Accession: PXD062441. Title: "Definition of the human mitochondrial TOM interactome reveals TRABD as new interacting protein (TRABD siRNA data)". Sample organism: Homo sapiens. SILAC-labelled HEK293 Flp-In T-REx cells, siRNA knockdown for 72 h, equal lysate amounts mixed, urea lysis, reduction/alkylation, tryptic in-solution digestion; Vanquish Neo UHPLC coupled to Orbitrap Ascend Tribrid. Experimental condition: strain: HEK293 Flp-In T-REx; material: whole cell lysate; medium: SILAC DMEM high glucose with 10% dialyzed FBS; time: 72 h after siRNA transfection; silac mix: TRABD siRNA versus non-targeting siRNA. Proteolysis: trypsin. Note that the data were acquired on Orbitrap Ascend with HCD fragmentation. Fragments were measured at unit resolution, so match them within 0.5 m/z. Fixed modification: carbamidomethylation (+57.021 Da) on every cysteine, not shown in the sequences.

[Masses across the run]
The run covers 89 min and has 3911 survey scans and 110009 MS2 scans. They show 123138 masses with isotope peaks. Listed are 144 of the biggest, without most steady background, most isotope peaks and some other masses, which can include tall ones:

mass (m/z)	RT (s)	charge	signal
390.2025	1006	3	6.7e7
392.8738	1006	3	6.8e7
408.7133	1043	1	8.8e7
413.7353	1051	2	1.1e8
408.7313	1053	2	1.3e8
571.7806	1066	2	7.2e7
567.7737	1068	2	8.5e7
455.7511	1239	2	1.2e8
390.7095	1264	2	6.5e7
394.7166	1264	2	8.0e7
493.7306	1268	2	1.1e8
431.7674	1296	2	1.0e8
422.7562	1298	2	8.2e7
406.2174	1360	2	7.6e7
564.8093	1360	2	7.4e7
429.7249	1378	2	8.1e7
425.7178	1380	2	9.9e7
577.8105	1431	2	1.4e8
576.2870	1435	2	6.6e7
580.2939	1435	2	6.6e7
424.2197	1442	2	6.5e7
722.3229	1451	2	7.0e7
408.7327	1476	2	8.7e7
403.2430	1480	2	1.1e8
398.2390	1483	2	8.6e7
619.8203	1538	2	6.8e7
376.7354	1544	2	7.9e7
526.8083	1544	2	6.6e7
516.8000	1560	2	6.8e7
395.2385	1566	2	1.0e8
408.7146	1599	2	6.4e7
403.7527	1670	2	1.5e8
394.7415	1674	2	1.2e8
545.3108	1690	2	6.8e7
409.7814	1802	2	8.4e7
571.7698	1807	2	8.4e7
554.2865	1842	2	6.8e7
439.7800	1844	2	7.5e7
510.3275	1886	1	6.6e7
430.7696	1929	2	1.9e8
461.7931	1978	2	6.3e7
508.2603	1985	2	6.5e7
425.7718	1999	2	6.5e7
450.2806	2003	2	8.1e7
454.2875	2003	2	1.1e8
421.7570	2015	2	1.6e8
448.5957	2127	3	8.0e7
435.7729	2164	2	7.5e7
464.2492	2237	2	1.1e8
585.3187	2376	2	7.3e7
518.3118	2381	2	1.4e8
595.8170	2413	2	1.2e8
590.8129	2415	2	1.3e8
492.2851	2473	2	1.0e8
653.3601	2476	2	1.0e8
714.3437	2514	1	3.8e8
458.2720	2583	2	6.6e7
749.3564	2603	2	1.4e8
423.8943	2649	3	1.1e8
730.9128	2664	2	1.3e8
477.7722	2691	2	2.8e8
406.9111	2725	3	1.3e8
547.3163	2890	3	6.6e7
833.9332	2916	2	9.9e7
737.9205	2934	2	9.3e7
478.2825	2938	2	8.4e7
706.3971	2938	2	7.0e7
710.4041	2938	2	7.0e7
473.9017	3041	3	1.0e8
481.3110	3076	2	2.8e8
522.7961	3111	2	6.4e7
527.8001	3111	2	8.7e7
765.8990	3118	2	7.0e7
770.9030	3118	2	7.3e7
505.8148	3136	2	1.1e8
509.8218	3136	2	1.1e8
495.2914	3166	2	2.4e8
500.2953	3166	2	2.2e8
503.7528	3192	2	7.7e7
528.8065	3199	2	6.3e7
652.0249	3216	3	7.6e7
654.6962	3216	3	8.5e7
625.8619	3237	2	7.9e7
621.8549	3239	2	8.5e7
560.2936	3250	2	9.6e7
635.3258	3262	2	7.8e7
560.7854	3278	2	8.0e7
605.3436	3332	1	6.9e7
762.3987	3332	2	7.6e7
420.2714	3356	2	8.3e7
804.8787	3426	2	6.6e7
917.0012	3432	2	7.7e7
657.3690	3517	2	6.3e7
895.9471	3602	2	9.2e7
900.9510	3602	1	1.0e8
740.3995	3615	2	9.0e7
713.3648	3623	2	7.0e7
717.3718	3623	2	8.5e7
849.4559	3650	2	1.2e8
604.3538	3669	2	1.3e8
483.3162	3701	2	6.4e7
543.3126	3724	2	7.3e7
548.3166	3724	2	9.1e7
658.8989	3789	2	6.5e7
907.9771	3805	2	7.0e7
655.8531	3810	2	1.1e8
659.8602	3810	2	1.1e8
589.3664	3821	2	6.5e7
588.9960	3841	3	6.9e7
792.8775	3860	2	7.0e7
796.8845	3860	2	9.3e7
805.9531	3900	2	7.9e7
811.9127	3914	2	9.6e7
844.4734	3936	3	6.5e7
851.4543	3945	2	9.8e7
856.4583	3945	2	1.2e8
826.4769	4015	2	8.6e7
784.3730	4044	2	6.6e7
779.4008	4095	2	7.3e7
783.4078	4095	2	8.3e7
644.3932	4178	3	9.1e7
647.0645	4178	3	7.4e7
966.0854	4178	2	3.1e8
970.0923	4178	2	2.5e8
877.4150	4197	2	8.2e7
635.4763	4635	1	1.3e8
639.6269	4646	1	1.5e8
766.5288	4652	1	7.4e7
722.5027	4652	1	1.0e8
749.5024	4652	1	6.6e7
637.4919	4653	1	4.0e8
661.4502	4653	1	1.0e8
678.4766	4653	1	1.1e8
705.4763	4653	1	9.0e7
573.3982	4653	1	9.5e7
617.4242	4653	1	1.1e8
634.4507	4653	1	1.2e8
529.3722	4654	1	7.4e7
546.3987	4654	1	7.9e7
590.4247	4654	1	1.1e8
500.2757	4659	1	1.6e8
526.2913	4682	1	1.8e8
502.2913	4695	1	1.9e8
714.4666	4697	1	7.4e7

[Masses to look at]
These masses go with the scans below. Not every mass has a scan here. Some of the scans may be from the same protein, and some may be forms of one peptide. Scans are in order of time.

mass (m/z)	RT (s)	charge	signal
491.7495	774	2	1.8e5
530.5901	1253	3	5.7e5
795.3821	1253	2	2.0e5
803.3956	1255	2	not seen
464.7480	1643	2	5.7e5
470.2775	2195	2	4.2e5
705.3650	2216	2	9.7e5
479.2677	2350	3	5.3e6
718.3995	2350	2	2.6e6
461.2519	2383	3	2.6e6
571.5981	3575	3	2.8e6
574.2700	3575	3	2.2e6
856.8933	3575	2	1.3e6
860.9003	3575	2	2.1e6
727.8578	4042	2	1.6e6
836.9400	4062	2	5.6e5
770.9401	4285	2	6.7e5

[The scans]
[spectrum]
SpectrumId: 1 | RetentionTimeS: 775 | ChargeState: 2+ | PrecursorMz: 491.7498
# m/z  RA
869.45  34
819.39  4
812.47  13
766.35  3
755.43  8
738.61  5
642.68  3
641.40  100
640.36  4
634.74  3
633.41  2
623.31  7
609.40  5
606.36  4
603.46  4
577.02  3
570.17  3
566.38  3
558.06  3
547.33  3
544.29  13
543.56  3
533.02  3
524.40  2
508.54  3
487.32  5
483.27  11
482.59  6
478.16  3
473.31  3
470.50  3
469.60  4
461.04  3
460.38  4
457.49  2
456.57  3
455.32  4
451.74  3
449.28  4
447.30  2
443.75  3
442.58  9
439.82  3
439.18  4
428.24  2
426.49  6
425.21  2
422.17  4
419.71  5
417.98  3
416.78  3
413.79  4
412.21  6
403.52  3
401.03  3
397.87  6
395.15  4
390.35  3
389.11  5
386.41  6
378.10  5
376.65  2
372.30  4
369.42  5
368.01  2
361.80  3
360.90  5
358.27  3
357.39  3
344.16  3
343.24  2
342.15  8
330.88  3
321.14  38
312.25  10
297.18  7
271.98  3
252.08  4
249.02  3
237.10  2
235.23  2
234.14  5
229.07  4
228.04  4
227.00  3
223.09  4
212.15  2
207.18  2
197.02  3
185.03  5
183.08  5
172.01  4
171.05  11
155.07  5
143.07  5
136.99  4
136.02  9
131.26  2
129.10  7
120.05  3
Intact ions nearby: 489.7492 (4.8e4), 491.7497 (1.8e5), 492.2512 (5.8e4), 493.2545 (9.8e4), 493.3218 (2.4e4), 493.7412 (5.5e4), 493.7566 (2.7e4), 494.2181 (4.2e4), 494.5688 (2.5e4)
Potential peptides: {"LGGNPGTNSR[Label:13C(6)15N(4)]": "high, 99%"}
Protein: SWI/SNF-related matrix-associated actin-dependent regulator of chromatin subfamily E member 1 (SMARCE1, Q969G3)
Fragment matches:
b2: 171.05
y6-18(2+): 312.25
y6(2+): 321.14
b4: 342.15
b5: 439.18
y4: 487.32
y5: 544.29
y6-18: 623.31
y6: 641.40
y7: 755.43
y8: 812.47
y9: 869.45

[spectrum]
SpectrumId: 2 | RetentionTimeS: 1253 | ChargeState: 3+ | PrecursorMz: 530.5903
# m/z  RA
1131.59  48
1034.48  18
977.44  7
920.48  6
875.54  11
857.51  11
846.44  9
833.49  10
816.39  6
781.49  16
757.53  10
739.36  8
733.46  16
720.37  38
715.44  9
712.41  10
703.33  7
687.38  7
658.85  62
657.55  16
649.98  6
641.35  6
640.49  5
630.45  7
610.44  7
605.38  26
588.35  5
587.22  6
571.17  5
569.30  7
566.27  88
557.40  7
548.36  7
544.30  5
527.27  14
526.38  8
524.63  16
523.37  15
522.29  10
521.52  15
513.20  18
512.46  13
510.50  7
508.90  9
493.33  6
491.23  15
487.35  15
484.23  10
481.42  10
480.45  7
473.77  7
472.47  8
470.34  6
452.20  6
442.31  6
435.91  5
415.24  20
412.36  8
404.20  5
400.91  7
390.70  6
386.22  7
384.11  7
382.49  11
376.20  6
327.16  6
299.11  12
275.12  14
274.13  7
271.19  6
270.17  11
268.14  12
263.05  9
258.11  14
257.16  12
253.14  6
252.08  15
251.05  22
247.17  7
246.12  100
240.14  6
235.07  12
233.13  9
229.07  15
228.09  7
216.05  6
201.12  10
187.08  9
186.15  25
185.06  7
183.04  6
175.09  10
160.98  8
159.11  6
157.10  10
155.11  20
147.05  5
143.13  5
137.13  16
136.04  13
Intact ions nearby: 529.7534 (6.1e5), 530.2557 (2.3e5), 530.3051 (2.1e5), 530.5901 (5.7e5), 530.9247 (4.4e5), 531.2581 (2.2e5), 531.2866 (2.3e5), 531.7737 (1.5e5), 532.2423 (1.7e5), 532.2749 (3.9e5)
Potential peptides: {"CIGKPGGSLDNSEQK": "high, 99%"}
Protein: Mitochondrial import inner membrane translocase subunit Tim13 (TIMM13, Q9Y5L4)
Fragment matches:
a2: 246.12
y2-18 or b2-17: 257.16
b2: 274.13
y2: 275.12
y3-18: 386.22
y3: 404.20
b9(2+): 435.91
b4-17: 442.31
y4: 491.23
b10(2+): 493.33
y10-18(2+): 508.90
parent-18(3+): 524.63
y11(2+): 566.27
y5: 605.38
y12(2+): 630.45
y6-17: 703.33
y14(2+): 715.44
y6: 720.37
b8-18: 739.36
b8: 757.53
y7-17: 816.39
y7: 833.49
y8: 920.48
y9: 977.44
y10: 1034.48
y11: 1131.59

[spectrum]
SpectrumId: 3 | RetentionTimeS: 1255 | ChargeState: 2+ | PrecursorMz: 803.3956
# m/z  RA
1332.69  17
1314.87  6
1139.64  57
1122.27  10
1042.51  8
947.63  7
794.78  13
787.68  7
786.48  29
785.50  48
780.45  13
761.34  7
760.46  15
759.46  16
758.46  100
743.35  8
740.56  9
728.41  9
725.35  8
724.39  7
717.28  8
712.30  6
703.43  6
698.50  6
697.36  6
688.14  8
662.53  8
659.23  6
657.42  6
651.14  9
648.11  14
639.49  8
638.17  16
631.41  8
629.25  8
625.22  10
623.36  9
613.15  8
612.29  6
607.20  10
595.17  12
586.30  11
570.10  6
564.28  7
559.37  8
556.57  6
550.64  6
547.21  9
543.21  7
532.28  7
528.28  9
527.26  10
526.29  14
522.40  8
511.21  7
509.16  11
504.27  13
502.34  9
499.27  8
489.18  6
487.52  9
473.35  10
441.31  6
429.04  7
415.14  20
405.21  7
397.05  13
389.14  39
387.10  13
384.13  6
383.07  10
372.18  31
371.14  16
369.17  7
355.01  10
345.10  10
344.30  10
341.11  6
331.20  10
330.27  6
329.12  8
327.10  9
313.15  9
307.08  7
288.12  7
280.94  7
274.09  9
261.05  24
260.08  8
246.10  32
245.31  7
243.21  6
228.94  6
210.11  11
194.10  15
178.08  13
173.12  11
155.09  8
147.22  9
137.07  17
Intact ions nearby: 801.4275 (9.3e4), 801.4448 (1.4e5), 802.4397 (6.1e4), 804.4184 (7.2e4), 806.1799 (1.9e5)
Potential peptides: {"CIGK[Label:13C(6)15N(2)]PGGSLDNSEQK[Label:13C(6)15N(2)]": "high, 99%"}
Protein: Mitochondrial import inner membrane translocase subunit Tim13 (TIMM13, Q9Y5L4)
Fragment matches:
y1-18: 137.07
y1: 155.09
a2: 246.10
b2: 274.09
b3-18: 313.15
b3: 331.20
y4: 499.27
b5-17: 547.21
b5: 564.28
y5: 613.15
b13(2+): 662.53
y6: 728.41
y10: 1042.51
y11: 1139.64
y13: 1332.69

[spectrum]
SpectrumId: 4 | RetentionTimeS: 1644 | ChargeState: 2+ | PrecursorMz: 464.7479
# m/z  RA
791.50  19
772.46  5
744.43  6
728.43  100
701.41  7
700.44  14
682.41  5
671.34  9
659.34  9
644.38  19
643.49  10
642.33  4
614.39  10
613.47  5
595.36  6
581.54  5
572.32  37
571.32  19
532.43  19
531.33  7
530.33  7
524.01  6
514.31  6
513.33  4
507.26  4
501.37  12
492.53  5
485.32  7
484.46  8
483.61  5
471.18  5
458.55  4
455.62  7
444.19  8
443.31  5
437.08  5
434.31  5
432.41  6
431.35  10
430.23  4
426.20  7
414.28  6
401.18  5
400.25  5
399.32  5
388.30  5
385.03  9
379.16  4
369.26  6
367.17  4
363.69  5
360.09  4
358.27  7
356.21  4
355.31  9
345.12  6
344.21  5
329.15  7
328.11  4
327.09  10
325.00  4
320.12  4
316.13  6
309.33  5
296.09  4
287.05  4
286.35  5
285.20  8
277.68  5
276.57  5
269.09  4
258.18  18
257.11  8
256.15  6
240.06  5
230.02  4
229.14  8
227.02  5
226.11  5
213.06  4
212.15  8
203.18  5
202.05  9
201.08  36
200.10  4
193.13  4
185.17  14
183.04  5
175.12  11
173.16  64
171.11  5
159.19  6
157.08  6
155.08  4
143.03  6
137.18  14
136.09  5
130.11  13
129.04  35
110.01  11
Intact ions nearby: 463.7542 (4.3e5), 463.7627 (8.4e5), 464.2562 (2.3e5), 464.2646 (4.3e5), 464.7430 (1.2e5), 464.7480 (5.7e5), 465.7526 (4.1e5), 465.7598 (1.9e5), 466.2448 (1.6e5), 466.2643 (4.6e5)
Potential peptides: {"SLGVQVCR[Label:13C(6)15N(4)]": "high, 99%"}
Protein: FAD synthase (FLAD1, Q8NFF5)
Fragment matches:
a2: 173.16
y1: 185.17
b2: 201.08
b3: 258.18
y2-18: 327.09
y2: 345.12
y3-18: 426.20
y3: 444.19
y4: 572.32
y5: 671.34
y6: 728.43
b7: 744.43

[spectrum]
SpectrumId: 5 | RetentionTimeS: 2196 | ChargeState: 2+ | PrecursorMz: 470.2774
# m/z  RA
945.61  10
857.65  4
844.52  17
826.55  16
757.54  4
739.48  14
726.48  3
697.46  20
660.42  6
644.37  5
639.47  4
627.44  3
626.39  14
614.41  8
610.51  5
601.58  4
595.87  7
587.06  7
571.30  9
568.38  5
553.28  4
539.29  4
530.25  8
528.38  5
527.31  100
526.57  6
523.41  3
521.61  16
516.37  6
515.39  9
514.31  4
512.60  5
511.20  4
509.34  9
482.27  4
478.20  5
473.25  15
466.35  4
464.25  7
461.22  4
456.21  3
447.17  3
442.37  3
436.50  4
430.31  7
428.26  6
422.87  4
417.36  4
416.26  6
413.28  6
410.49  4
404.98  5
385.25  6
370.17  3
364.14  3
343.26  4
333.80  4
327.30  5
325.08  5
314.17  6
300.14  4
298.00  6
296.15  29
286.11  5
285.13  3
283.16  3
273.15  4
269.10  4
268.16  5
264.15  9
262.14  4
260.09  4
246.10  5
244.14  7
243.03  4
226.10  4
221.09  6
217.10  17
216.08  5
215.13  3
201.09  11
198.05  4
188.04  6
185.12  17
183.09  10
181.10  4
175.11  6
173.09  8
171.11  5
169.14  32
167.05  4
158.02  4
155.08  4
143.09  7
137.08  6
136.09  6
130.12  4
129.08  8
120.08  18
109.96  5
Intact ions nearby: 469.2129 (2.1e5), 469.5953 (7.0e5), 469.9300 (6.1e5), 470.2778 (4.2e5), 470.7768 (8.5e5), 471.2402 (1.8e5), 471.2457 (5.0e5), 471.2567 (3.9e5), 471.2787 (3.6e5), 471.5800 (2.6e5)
Potential peptides: {"LSLVPSSAR[Label:13C(6)15N(4)]": "high, 99%"}
Protein: FAD synthase (FLAD1, Q8NFF5)
Fragment matches:
a2: 173.09
b2-18: 183.09
y1: 185.12
b2: 201.09
y5(2+): 264.15
b3-18: 296.15
y3: 343.26
y4: 430.31
y5-18: 509.34
y5: 527.31
y5 13C: 528.38
y6: 626.39
y6 13C: 627.44
y7: 739.48
y8: 826.55

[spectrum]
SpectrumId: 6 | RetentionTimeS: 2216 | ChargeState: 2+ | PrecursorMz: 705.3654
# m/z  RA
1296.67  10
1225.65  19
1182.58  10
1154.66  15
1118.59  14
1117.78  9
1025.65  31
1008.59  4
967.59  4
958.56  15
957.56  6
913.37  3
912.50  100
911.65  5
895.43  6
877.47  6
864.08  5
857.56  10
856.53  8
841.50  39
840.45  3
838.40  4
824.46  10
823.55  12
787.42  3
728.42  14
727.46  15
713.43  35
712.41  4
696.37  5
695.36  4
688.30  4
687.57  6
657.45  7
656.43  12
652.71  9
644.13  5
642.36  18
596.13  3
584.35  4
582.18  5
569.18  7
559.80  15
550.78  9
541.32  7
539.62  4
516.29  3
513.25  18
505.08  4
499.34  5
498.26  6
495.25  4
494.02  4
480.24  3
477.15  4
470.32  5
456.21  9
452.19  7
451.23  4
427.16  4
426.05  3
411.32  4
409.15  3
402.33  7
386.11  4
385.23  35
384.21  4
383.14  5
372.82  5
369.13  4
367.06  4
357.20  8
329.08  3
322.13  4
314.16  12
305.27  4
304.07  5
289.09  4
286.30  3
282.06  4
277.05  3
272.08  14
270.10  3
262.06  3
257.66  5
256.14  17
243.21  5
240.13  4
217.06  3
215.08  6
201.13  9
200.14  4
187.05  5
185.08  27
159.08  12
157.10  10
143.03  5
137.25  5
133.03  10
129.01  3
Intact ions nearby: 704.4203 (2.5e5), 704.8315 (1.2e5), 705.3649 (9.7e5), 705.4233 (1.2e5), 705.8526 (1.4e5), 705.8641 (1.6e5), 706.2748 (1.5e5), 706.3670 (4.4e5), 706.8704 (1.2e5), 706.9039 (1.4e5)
Potential peptides: {"IAAEIAQAEEQAR[Label:13C(6)15N(4)]": "high, 99%"}
Protein: SWI/SNF-related matrix-associated actin-dependent regulator of chromatin subfamily E member 1 (SMARCE1, Q969G3)
Fragment matches:
a2: 157.10
y1 or b2: 185.08
y2 or b3: 256.14
a4 or y6(2+): 357.20
b4: 385.23
b4 13C: 386.11
a5: 470.32
b5-18: 480.24
b5: 498.26
y4: 513.25
y5: 642.36
y6-18: 695.36
y6: 713.43
y7-18: 823.55
y7: 841.50
y8-17: 895.43
y8: 912.50
y8 13C: 913.37
y9: 1025.65
y10 or b11: 1154.66
y11 or b12: 1225.65
y12: 1296.67

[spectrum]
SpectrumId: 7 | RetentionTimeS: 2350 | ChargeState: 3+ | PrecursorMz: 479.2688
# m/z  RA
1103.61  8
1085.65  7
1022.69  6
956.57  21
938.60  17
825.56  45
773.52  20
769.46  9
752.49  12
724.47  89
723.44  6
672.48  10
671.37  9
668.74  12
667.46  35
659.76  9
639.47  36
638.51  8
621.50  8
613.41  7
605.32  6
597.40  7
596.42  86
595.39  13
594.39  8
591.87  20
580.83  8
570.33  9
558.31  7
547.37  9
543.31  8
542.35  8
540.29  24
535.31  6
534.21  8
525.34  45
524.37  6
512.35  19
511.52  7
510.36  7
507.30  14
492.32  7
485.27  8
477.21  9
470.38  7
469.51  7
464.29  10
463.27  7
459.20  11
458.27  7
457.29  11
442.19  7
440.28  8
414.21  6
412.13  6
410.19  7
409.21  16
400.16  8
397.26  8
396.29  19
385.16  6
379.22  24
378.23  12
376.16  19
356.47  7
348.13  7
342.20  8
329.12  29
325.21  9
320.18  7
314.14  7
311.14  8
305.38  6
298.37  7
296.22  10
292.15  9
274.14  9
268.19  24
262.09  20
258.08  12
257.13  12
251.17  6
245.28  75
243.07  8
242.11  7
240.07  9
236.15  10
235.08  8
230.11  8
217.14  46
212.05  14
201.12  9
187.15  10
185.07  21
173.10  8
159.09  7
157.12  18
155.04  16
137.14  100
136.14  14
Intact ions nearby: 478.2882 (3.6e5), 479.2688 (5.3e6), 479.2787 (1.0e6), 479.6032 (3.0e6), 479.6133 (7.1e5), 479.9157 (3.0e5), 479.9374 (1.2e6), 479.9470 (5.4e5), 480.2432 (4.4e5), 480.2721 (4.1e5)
Potential peptides: {"VK[Label:13C(6)15N(2)]PFMTGAAEQIK[Label:13C(6)15N(2)]": "high, 99%"}
Protein: Translationally-controlled tumor protein (TPT1, P13693) (or a close relative)
Fragment matches:
y1-18: 137.14
y1: 155.04
b2: 236.15
y2: 268.19
a3: 305.38
y3: 396.29
b4-17: 463.27
y4: 525.34
b5-17: 594.39
y5: 596.42
y5 13C: 597.40
y6: 667.46
y7: 724.47
b7: 769.46
y8: 825.56
y9: 956.57
y10-18: 1085.65
y10: 1103.61

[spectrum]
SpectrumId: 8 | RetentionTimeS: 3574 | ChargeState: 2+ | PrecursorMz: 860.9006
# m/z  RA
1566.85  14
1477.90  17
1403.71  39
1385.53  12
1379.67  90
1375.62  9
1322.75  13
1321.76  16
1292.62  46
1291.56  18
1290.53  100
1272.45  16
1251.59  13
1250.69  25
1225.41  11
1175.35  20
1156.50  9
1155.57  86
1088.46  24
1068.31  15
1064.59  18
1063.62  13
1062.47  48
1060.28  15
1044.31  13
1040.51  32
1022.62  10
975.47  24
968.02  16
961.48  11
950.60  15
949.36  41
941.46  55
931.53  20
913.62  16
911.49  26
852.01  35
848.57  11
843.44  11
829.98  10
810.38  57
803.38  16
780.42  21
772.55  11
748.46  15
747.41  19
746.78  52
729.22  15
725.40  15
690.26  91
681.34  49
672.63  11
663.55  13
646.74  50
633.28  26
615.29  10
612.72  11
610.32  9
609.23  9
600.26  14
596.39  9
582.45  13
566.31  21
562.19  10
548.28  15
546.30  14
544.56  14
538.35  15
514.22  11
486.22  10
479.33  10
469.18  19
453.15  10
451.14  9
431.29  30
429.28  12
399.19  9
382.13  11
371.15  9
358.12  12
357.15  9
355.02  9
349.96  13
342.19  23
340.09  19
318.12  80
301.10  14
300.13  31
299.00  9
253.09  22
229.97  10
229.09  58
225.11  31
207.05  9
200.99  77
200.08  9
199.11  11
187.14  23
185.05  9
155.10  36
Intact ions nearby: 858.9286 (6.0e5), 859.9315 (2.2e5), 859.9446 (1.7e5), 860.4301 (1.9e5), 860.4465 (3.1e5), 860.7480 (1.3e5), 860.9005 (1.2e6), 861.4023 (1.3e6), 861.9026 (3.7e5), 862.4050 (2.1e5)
Potential peptides: {"DLISHDEMFSDIYK[Label:13C(6)15N(2)]": "high, 99%"}
Protein: Translationally-controlled tumor protein (TPT1, P13693)
Fragment matches:
y1: 155.10
b2: 229.09
y2-18: 300.13
y2: 318.12
b3: 342.19
b4: 429.28
y3: 431.29
a5: 538.35
y4: 546.30
b5-18: 548.28
b5: 566.31
y5: 633.28
y10(2+): 646.74
b6: 681.34
y11(2+): 690.26
y12(2+): 746.78
y6: 780.42
y13(2+): 803.38
b7: 810.38
parent-18(2+): 852.01
y7: 911.49
b8: 941.46
y8: 1040.51
b9: 1088.46
y9: 1155.57
y9 13C: 1156.50
b11-18: 1272.45
b11: 1290.53
b11 13C: 1291.56
y10: 1292.62
a12: 1375.62
y11: 1379.67
b12-18: 1385.53
b12: 1403.71

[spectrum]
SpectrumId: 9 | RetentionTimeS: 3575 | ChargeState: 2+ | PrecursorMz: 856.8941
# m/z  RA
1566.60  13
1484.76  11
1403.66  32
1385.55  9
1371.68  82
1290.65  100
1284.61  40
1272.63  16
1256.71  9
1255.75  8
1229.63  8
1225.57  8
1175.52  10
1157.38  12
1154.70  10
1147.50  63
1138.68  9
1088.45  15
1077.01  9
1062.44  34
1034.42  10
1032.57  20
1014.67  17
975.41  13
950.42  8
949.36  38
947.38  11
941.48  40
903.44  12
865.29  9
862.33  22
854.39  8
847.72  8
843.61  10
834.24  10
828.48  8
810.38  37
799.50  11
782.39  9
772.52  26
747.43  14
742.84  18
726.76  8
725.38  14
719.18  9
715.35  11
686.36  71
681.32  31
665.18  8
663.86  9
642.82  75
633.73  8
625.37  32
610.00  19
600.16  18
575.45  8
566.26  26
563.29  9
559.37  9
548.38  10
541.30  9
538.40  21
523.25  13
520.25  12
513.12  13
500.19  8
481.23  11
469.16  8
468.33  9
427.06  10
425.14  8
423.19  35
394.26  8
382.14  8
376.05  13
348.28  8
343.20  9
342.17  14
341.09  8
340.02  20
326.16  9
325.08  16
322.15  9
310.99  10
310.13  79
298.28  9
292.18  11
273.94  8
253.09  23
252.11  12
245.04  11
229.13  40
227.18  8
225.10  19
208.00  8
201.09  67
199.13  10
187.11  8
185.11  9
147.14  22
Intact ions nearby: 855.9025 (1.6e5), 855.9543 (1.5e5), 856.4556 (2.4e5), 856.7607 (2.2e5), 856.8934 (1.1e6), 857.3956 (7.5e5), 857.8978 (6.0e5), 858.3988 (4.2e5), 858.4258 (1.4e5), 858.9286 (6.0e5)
Compared with scan 8, the neutral mass is about 8.01 Da lighter. The peaks in common include that scan's b3, b5, b6, b7, b8, b9, b11 and b12. Shifted by that mass: scan 8's y1 to 147.14, y2 to 310.13, y3 to 423.19, y4 to 538.40, y5 to 625.37.
Potential peptides: {"DLISHDEMFSDIYK": "high, 99%"}
Protein: Translationally-controlled tumor protein (TPT1, P13693)
Fragment matches:
y1: 147.14
a2: 201.09
b2: 229.13
y2-18: 292.18
y2: 310.13
b3: 342.17
y3: 423.19
y4: 538.40
b5-18: 548.38
b5: 566.26
y5: 625.37
y10-18(2+): 633.73
y10(2+): 642.82
b6: 681.32
y11(2+): 686.36
y12(2+): 742.84
y6: 772.52
a7: 782.39
y13(2+): 799.50
b7: 810.38
y7: 903.44
b8: 941.48
y8: 1032.57
b9: 1088.45
y9: 1147.50
b10: 1175.52
b11-18: 1272.63
y10: 1284.61
b11: 1290.65
y11: 1371.68
b12: 1403.66
y12: 1484.76
b13: 1566.60

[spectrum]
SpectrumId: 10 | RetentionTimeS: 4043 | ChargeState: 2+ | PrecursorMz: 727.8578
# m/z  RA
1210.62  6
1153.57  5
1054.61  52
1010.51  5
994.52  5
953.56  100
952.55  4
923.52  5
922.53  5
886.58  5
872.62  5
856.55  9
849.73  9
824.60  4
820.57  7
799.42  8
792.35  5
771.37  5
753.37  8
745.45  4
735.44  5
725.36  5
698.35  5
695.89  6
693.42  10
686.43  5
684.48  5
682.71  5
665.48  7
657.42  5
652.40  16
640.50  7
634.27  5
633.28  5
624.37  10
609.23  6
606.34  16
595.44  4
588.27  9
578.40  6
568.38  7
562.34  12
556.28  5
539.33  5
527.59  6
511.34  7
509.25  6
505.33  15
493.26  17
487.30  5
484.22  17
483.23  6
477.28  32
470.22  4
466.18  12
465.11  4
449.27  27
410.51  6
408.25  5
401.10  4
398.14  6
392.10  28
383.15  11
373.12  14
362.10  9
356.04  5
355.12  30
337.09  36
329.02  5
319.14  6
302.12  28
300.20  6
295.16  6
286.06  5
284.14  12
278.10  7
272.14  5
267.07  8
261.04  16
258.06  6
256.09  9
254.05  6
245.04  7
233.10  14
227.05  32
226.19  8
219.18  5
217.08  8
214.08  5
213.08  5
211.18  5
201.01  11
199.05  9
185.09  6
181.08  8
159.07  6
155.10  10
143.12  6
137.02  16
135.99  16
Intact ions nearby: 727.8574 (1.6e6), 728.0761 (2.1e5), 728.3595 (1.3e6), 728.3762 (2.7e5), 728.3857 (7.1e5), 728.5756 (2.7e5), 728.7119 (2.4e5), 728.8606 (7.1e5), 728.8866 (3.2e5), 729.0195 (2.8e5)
Potential peptides: {"EDGVTPYMIFFK[Label:13C(6)15N(2)]": "high, 99%"}
Protein: Translationally-controlled tumor protein (TPT1, P13693)
Fragment matches:
Y immonium: 135.99
y1: 155.10
a2: 217.08
b2-18: 227.05
b2: 245.04
b3-18: 284.14
b3 or y2: 302.12
a4: 373.12
b4-18: 383.15
b4: 401.10
y3: 449.27
y7(2+): 477.28
b5-18: 484.22
y4: 562.34
y5: 693.42
y6: 856.55
y7: 953.56
y8: 1054.61
y10: 1210.62

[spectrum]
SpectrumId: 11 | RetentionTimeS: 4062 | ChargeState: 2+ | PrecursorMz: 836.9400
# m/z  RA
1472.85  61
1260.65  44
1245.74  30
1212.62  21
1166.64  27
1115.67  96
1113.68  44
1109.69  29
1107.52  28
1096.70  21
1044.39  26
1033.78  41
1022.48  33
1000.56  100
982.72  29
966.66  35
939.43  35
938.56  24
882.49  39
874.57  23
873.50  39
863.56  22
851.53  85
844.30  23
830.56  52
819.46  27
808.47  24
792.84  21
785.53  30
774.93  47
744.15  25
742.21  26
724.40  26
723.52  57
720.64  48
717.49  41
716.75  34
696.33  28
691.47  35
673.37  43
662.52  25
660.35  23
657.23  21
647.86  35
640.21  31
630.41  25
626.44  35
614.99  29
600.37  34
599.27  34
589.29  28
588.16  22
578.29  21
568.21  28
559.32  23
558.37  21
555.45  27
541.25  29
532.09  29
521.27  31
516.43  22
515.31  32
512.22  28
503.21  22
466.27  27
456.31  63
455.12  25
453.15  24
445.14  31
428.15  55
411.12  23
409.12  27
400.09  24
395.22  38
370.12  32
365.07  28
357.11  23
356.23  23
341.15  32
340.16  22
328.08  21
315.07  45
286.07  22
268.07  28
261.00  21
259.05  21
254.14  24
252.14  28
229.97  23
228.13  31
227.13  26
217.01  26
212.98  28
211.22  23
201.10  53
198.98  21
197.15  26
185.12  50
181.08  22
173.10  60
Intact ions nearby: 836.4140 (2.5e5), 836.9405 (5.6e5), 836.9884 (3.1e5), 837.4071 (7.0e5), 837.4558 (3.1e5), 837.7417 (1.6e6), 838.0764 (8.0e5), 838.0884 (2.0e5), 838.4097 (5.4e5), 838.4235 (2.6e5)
Potential peptides: {"TVEDLDGLIQQIYR[Label:13C(6)15N(4)]": "high, 99%"}
Protein: A-kinase anchor protein 8-like (AKAP8L, Q9ULX6)
Fragment matches:
a2: 173.10
y1: 185.12
b2: 201.10
b4: 445.14
b5: 558.37
y4: 589.29
y10(2+): 614.99
b6: 673.37
y5: 717.49
y6: 830.56
b9-18: 938.56
y8: 1000.56
y9: 1115.67
b11: 1212.62
y12: 1472.85

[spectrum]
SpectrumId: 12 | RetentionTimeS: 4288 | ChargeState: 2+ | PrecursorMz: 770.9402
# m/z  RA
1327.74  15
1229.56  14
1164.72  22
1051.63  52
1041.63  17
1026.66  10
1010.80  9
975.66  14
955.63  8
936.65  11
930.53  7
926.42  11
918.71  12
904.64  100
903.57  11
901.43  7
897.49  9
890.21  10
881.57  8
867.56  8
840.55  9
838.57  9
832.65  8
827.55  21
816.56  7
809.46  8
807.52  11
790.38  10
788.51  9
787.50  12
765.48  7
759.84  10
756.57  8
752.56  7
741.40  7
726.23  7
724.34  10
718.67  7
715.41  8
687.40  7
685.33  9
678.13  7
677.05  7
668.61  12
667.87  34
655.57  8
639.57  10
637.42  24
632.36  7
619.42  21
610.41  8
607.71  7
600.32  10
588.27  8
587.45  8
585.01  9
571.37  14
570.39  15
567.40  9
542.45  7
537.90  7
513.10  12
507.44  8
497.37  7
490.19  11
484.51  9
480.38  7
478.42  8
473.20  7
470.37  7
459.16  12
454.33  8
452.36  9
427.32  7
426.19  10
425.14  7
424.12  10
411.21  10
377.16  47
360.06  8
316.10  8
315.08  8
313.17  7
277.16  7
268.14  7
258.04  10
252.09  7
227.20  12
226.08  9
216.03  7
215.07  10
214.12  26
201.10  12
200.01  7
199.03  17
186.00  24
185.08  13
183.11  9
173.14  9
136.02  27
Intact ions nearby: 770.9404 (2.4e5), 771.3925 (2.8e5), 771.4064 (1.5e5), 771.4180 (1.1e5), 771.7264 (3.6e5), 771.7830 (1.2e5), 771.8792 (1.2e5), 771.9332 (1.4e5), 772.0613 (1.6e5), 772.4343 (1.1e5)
Potential peptides: {"NVYLFPGIPELLR[Label:13C(6)15N(4)]": "high, 99%"}
Protein: FAD synthase (FLAD1, Q8NFF5)
Fragment matches:
Y immonium: 136.02
y1: 185.08
b2: 214.12
b3-17: 360.06
b3: 377.16
y3: 411.21
b4-17: 473.20
b4: 490.19
y5-18 or b5-18: 619.42
y5 or b5: 637.42
y7: 807.52
y8: 904.64
y9: 1051.63
y10: 1164.72
y11: 1327.74

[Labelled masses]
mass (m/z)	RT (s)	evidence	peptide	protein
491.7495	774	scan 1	LGGNPGTNSR[Label:13C(6)15N(4)]	SMARCE1
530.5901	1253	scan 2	CIGKPGGSLDNSEQK	TIMM13
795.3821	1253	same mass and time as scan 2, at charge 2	CIGKPGGSLDNSEQK	TIMM13
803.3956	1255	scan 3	CIGK[Label:13C(6)15N(2)]PGGSLDNSEQK[Label:13C(6)15N(2)]	TIMM13
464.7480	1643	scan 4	SLGVQVCR[Label:13C(6)15N(4)]	FLAD1
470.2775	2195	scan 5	LSLVPSSAR[Label:13C(6)15N(4)]	FLAD1
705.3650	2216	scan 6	IAAEIAQAEEQAR[Label:13C(6)15N(4)]	SMARCE1
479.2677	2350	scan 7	VK[Label:13C(6)15N(2)]PFMTGAAEQIK[Label:13C(6)15N(2)]	TPT1 (or a close relative)
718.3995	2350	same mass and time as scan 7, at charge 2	VK[Label:13C(6)15N(2)]PFMTGAAEQIK[Label:13C(6)15N(2)]	TPT1 (or a close relative)
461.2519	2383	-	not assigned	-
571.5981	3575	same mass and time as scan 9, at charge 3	DLISHDEMFSDIYK	TPT1
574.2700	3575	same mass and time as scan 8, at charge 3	DLISHDEMFSDIYK[Label:13C(6)15N(2)]	TPT1
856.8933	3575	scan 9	DLISHDEMFSDIYK	TPT1
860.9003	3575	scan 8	DLISHDEMFSDIYK[Label:13C(6)15N(2)]	TPT1
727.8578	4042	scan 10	EDGVTPYMIFFK[Label:13C(6)15N(2)]	TPT1
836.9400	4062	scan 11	TVEDLDGLIQQIYR[Label:13C(6)15N(4)]	AKAP8L
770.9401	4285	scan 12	NVYLFPGIPELLR[Label:13C(6)15N(4)]	FLAD1

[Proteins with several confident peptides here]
- Scans 1 and 6: 2 peptides of SWI/SNF-related matrix-associated actin-dependent regulator of chromatin subfamily E member 1 (SMARCE1, Q969G3). These scans cover residues 41-50 and 285-297 of its 411 residues.
- Scans 4, 5 and 12: 3 peptides of FAD synthase (FLAD1, Q8NFF5). These scans cover residues 141-148, 220-228 and 250-262 of its 587 residues.
- Scans 7, 8, 9 and 10: 3 peptides of Translationally-controlled tumor protein (TPT1, P13693). These scans cover residues 6-19, 111-123 and 153-164 of its 172 residues. 1 of the peptides could also come from a close relative.